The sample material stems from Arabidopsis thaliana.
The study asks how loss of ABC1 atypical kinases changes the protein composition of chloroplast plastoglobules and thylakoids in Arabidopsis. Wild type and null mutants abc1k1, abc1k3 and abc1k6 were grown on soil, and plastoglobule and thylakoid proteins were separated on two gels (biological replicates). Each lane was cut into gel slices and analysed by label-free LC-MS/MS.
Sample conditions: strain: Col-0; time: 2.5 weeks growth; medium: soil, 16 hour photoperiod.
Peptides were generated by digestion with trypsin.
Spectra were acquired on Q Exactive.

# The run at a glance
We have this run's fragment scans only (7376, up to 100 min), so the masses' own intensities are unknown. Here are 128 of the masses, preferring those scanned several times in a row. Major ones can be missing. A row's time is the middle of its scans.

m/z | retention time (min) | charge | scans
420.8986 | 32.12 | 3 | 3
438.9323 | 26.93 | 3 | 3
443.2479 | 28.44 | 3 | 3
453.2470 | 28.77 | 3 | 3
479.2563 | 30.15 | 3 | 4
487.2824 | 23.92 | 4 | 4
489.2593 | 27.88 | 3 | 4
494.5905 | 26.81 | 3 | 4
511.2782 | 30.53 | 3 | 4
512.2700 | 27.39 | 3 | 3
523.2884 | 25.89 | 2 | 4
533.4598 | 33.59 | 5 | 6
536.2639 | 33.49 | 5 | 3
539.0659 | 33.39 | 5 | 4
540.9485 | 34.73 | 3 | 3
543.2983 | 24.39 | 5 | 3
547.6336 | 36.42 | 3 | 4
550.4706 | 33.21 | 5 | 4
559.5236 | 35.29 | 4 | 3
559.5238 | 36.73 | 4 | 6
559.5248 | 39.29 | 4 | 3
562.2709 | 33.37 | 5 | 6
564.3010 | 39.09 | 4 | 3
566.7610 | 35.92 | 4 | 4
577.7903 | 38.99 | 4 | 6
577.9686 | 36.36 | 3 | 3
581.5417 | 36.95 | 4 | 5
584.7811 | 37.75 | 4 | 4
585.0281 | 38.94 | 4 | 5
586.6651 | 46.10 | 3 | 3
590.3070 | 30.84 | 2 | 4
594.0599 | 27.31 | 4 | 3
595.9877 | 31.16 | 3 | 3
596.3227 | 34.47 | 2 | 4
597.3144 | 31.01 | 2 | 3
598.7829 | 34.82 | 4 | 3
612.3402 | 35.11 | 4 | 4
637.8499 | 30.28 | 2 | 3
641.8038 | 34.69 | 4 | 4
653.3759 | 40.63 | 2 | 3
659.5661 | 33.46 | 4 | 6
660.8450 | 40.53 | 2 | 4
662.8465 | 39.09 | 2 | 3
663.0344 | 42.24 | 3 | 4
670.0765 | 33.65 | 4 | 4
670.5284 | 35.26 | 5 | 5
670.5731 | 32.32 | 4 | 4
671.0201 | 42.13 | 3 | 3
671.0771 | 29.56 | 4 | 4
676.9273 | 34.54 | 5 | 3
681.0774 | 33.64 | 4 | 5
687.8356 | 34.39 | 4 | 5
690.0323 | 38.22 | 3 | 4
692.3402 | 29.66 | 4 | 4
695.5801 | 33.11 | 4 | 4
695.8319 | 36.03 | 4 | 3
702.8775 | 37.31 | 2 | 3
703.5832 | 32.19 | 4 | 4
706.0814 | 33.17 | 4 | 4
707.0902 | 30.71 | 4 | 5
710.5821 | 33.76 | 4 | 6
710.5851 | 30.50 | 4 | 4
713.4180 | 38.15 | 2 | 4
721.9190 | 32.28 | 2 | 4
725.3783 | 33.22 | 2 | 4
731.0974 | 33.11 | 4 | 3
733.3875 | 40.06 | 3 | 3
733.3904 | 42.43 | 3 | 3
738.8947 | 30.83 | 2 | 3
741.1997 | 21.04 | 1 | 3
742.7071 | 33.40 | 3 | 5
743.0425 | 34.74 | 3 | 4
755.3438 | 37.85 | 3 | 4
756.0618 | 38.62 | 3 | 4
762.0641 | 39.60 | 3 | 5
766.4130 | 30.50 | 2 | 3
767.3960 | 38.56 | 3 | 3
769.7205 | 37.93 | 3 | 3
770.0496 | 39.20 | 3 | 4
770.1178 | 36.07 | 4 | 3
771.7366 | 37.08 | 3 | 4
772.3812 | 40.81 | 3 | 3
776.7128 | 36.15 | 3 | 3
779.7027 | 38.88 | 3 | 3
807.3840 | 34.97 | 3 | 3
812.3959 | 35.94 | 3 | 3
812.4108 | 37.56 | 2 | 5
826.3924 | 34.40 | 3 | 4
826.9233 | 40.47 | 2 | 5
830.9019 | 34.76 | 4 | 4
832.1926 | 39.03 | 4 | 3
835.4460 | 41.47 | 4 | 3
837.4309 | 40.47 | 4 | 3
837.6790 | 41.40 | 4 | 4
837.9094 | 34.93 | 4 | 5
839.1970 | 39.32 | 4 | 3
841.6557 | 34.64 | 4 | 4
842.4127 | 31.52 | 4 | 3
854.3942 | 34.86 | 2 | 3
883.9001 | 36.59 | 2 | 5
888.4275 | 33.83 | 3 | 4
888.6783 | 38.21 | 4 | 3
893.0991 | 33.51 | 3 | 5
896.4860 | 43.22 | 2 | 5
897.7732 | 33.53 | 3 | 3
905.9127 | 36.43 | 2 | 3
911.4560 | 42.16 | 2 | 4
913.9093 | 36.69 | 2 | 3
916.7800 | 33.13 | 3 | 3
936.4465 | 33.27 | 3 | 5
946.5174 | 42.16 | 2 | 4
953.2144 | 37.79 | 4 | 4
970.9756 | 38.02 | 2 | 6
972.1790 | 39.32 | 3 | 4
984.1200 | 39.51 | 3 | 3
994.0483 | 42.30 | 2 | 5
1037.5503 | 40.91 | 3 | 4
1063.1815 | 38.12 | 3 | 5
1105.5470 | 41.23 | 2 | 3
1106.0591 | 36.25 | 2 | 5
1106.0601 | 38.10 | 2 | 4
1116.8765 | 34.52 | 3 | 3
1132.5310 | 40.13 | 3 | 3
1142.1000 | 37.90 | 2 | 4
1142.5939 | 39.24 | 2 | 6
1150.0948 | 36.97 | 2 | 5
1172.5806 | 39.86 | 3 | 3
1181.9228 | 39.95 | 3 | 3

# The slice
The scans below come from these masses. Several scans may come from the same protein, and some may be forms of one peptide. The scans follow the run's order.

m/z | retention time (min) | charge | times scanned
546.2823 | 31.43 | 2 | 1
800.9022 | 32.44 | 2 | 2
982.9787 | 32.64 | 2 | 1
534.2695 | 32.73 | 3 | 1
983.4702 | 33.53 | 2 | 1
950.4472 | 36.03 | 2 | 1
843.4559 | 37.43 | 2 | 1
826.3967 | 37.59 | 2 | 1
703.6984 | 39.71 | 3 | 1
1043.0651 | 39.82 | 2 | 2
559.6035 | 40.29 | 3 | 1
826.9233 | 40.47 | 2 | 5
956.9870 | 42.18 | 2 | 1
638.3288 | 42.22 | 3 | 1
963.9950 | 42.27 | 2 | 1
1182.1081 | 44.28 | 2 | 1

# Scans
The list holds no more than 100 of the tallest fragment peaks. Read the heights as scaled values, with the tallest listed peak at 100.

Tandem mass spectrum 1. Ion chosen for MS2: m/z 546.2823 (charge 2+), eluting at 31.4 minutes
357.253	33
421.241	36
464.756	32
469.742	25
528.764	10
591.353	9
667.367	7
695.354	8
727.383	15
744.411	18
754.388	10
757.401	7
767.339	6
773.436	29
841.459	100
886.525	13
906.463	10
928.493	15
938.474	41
Ion assignments: 841.46 [y7], 421.24 [y7(2+)], 357.25 [y3], 464.76 [y8(2+)], 744.41 [y6], 727.38 [y6-NH3], 928.49 [y8], 591.35 [y5], 695.35 [int PH(ox)FSPL]
Peptide candidates:
  YSPH(ox)FSPLK: 70%
Source protein: Alpha-glucan phosphorylase 2, cytosolic (PHS2, Q9SD76), if the peptide is right

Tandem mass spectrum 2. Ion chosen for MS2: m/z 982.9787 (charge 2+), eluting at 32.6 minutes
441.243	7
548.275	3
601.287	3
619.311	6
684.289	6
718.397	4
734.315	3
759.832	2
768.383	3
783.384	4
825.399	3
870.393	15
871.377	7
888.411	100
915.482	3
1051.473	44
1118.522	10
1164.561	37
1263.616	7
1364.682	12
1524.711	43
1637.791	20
Ion assignments: 888.41 [y9], 1051.47 [y10], 1524.71 [y14], 1164.56 [y11], 1637.79 [y15], 870.39 [y9-H2O], 1364.68 [y13], 441.24 [b4], 871.38 [y9-NH3], 1263.62 [y12], 619.31 [y6], 783.38 [b7-H2O], 548.28 [y5], 601.29 [b5]
Peptide candidates:
  AQQIC(cam)TVLYPGDATENGK: 99%
Source protein: Alpha-glucan phosphorylase 2, cytosolic (PHS2, Q9SD76)

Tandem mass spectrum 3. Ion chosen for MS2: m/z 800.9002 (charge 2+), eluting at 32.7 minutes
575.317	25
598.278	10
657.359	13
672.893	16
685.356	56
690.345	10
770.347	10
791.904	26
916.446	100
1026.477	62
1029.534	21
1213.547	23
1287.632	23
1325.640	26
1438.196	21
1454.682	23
Ion assignments: 916.45 [y7], 1026.48 [b9], 685.36 [b6], 1325.64 [b11], 791.90 [precursor-H2O(2+)], 575.32 [y4], 1287.63 [y10], 1454.68 [b12], 1029.53 [y8], 657.36 [a6], 598.28 [b10-NH3(2+)], 690.35 [y5]
Peptide candidates:
  KGQEEIPEDWLEK: 99%
Source protein: Alpha-glucan phosphorylase 2, cytosolic (PHS2, Q9SD76)

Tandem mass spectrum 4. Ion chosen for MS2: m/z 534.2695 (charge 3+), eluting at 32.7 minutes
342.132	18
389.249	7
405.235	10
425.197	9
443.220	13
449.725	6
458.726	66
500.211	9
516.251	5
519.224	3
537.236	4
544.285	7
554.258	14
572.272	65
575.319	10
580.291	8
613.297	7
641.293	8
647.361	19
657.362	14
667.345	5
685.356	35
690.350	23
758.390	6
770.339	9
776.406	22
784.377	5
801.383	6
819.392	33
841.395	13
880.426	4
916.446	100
The same neutral mass as scan 3, in a different charge state and at about the same time. The peaks in common include scan 3's b6, y4, y5 and y7.
Ion assignments: 916.45 [y7], 458.73 [y7(2+)], 572.27 [b5], 685.36 [b6], 819.39 [y6], 690.35 [y5], 342.13 [int PED], 657.36 [a6], 554.26 [b5-H2O], 575.32 [y4], 770.34 [int PEDWLE], 641.29 [int PEDWL], 449.73 [y7-H2O(2+)], 801.38 [y6-H2O], 667.35 [b6-H2O]
Peptide candidates:
  KGQEEIPEDWLEK: 99%
Source protein: Alpha-glucan phosphorylase 2, cytosolic (PHS2, Q9SD76)

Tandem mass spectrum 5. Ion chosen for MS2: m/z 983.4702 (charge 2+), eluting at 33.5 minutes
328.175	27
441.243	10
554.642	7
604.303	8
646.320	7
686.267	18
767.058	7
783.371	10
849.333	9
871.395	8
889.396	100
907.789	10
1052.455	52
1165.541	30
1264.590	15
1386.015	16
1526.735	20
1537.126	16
Against scan 2, this peptide measures about 0.98 Da heavier. Recurring here: that scan's b4. Moved by the same mass: that scan's y9 to 889.40, y10 to 1052.46, y11 to 1165.54, y12 to 1264.59.
Ion assignments: 889.40 [y9], 1052.46 [y10], 1165.54 [y11], 1264.59 [y12], 783.37 [b7-H2O], 441.24 [b4], 871.40 [y9-H2O]
Peptide candidates:
  AQQIC(cam)TVLYPGDATEN(deam)GK: 75%
Source protein: Alpha-glucan phosphorylase 2, cytosolic (PHS2, Q9SD76), if the peptide is right

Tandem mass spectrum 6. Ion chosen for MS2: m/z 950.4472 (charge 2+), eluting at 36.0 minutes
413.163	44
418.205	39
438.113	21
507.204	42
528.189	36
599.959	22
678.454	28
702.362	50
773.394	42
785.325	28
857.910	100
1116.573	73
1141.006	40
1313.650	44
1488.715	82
Ion assignments: 857.91 [y16(2+)], 1488.72 [y14], 1116.57 [y10], 702.36 [y6], 773.39 [y7], 418.21 [y3]
Peptide candidates:
  ANPEADDATEIAGNIVYH: 90%
Source protein: Alpha-glucan phosphorylase 2, cytosolic (PHS2, Q9SD76)

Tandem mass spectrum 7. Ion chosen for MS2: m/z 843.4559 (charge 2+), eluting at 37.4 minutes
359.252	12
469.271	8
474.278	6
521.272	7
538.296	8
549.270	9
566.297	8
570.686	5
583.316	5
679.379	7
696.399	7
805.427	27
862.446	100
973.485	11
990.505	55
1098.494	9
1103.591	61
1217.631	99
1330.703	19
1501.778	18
Ion assignments: 862.45 [y8], 1217.63 [y11], 1103.59 [y10], 990.51 [y9], 805.43 [y7], 1330.70 [y12], 1501.78 [y14], 973.49 [y9-NH3], 566.30 [b6-NH3], 469.27 [b5], 696.40 [b7], 679.38 [b7-NH3], 583.32 [b6]
Peptide candidates:
  AIGNLNLQGPYADALR: 90%
Source protein: Alpha-glucan phosphorylase 2, cytosolic (PHS2, Q9SD76)

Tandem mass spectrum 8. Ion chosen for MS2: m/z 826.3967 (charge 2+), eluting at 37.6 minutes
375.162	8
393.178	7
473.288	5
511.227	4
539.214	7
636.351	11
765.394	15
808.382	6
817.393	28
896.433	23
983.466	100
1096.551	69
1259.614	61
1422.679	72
Ion assignments: 983.47 [y8], 1422.68 [y11], 1096.55 [y9], 1259.61 [y10], 817.39 [precursor-H2O(2+)], 896.43 [y7], 765.39 [y6], 636.35 [y5], 393.18 [b3], 539.21 [b4-NH3], 473.29 [y4]
Peptide candidates:
  QTYYLSMEYLQGR: 99%
Source protein: Alpha-glucan phosphorylase 2, cytosolic (PHS2, Q9SD76)

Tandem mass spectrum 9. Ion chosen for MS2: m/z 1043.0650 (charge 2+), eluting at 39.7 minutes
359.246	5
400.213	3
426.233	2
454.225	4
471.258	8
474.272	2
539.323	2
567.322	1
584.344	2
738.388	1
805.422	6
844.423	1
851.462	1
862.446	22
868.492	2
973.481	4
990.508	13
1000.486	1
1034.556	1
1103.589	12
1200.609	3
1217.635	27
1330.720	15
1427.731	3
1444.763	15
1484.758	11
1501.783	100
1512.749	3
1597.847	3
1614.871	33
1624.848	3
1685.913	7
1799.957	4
Relative to scan 7, the neutral mass is about 399.22 Da heavier. Recurring here: scan 7's y7, y8, y9, y10, y11, y12 and y14. Moved by the same mass: that scan's b5 to 868.49 (b9 here).
Ion assignments: 1501.78 [y14], 1614.87 [y15], 1217.64 [y11], 862.45 [y8], 1444.76 [y13], 1330.72 [y12], 990.51 [y9], 1103.59 [y10], 1484.76 [y14-NH3], 471.26 [b5], 1685.91 [y16], 805.42 [y7], 359.25 [y3], 1799.96 [y17], 973.48 [y9-NH3], 1200.61 [y11-NH3], 1597.85 [y15-NH3], 1427.73 [y13-NH3], 868.49 [b9], 474.27 [y4], 584.34 [b6], 851.46 [b9-NH3], 1034.56 [precursor-NH3(2+)], 738.39 [b8-NH3], 567.32 [b6-NH3]
Peptide candidates:
  ALTNAIGNLNLQGPYADALR: 99%
Source protein: Alpha-glucan phosphorylase 2, cytosolic (PHS2, Q9SD76)

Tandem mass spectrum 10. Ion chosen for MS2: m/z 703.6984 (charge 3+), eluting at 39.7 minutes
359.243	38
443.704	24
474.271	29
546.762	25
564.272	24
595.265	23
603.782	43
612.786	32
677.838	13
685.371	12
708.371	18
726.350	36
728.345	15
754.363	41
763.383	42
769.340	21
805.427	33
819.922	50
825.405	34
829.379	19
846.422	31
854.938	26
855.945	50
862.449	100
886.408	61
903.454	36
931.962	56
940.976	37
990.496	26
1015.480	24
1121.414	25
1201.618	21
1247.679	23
Ion assignments: none
Peptide candidates: no reliable match

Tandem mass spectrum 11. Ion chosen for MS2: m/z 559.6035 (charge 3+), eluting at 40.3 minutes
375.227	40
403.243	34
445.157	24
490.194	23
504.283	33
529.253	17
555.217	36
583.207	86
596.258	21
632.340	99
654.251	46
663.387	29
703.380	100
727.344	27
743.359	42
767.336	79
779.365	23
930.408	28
Ion assignments: 583.21 [b5], 767.34 [b7], 654.25 [b6], 555.22 [a5], 504.28 [y4], 930.41 [b8]
Peptide candidates:
  FGPEQALYATAESLR and an aluminium ion in place of three protons (+23.958 Da), position not fixed by the fragments: 35%
Source protein: Alpha-glucan phosphorylase 2, cytosolic (PHS2, Q9SD76), if the peptide is right

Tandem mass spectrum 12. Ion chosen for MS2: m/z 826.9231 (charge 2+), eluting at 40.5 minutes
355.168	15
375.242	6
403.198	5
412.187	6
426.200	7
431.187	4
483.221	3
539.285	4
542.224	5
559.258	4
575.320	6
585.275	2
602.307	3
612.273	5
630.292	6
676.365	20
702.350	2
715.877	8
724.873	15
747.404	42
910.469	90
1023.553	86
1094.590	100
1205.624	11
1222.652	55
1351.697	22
Ion assignments: 1094.59 [y10], 910.47 [y8], 1023.55 [y9], 1222.65 [y11], 747.40 [y7], 1351.70 [y12], 676.37 [y6], 724.87 [y13(2+)], 1205.62 [y11-NH3], 715.88 [y13-H2O(2+)], 426.20 [int PEQA], 575.32 [y5], 412.19 [int GPEQ], 375.24 [y3], 630.29 [b6], 542.22 [b5-NH3], 612.27 [b6-H2O], 559.26 [b5], 539.29 [y10-NH3(2+)], 702.35 [int PEQALY]
Peptide candidates:
  FGPEQALYATAESLR: 99%
Source protein: Alpha-glucan phosphorylase 2, cytosolic (PHS2, Q9SD76)

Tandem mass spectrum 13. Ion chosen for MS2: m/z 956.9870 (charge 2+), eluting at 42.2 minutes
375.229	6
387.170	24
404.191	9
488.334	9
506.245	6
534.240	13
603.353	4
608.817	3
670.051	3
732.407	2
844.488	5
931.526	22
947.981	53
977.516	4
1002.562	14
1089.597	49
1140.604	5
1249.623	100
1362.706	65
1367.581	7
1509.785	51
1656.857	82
Ion assignments: 1249.62 [y11], 1656.86 [y14], 1362.71 [y12], 947.98 [precursor-H2O(2+)], 1509.79 [y13], 1089.60 [y10], 387.17 [b3-NH3], 931.53 [y8], 1002.56 [y9], 534.24 [b4-NH3], 404.19 [b3], 375.23 [y3], 844.49 [y7], 603.35 [y5]
Peptide candidates:
  QQFFLC(cam)SASLQDIISR: 99%
Source protein: Alpha-glucan phosphorylase 2, cytosolic (PHS2, Q9SD76)

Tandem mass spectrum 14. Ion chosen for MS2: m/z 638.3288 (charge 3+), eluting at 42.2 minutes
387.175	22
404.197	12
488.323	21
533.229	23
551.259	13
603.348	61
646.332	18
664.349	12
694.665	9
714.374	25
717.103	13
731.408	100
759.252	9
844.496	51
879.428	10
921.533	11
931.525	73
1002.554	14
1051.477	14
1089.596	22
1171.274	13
Same neutral mass as scan 13, in a different charge state and at about the same time. Shared peaks include that scan's b3, y5, y7, y8, y9 and y10.
Ion assignments: 731.41 [y6], 931.53 [y8], 603.35 [y5], 844.50 [y7], 714.37 [y6-NH3], 1089.60 [y10], 488.32 [y4], 646.33 [b5-H2O], 1002.55 [y9], 1051.48 [b9-H2O], 551.26 [b4], 664.35 [b5], 404.20 [b3]
Peptide candidates:
  QQFFLC(cam)SASLQDIISR: 99%
Source protein: Alpha-glucan phosphorylase 2, cytosolic (PHS2, Q9SD76)

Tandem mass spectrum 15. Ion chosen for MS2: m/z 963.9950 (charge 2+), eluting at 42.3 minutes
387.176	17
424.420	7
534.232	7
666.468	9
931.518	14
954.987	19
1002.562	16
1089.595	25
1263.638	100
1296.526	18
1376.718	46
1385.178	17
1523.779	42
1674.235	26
Ion assignments: 1263.64 [y11], 1376.72 [y12], 1523.78 [y13], 1089.60 [y10], 954.99 [precursor-H2O(2+)], 1002.56 [y9], 931.52 [y8], 534.23 [b4-NH3]
Peptide candidates:
  QQFFLC(pam)SASLQDIISR: 40%
Source protein: Alpha-glucan phosphorylase 2, cytosolic (PHS2, Q9SD76), if the peptide is right

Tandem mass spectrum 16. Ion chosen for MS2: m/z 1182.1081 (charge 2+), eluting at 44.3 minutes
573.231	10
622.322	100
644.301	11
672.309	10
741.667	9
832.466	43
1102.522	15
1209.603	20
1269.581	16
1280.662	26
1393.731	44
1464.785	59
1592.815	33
Ion assignments: 622.32 [y6], 1464.79 [y14], 1393.73 [y13], 832.47 [y8], 1592.82 [y15], 1280.66 [y12], 1209.60 [y11], 573.23 [b5], 672.31 [b6]
Peptide candidates:
  WVDGDVVQALAYDVPIPGYGTK: 90%
Source protein: Alpha-glucan phosphorylase 2, cytosolic (PHS2, Q9SD76)

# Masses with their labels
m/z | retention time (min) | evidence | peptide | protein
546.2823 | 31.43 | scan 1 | YSPH(ox)FSPLK (uncertain) | PHS2, if the peptide is right
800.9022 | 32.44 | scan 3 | KGQEEIPEDWLEK | PHS2
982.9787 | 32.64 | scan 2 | AQQIC(cam)TVLYPGDATENGK | PHS2
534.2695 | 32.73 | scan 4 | KGQEEIPEDWLEK | PHS2
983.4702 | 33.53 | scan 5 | AQQIC(cam)TVLYPGDATEN(deam)GK (uncertain) | PHS2, if the peptide is right
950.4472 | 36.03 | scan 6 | ANPEADDATEIAGNIVYH | PHS2
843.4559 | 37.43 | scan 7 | AIGNLNLQGPYADALR | PHS2
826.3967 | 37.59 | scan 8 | QTYYLSMEYLQGR | PHS2
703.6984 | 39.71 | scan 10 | not assigned | -
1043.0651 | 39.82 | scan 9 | ALTNAIGNLNLQGPYADALR | PHS2
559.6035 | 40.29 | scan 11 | FGPEQALYATAESLR, carrying an aluminium ion in place of three protons (+23.958 Da) at an undetermined site (only a guess) | PHS2, if the peptide is right
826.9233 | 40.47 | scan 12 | FGPEQALYATAESLR | PHS2
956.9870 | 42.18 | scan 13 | QQFFLC(cam)SASLQDIISR | PHS2
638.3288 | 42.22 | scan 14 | QQFFLC(cam)SASLQDIISR | PHS2
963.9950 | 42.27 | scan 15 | QQFFLC(pam)SASLQDIISR (only a guess) | PHS2, if the peptide is right
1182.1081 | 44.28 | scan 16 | WVDGDVVQALAYDVPIPGYGTK | PHS2

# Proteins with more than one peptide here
- Scans 2, 3, 4, 6, 7, 8, 9, 12, 13, 14 and 16: 9 peptides of Alpha-glucan phosphorylase 2, cytosolic (PHS2, Q9SD76). These scans cover residues 20-37, 49-63, 84-116, 176-188, 219-240, 277-294 and 300-315 of its 841 residues. Scans 1, 5, 11 and 15 may belong here too.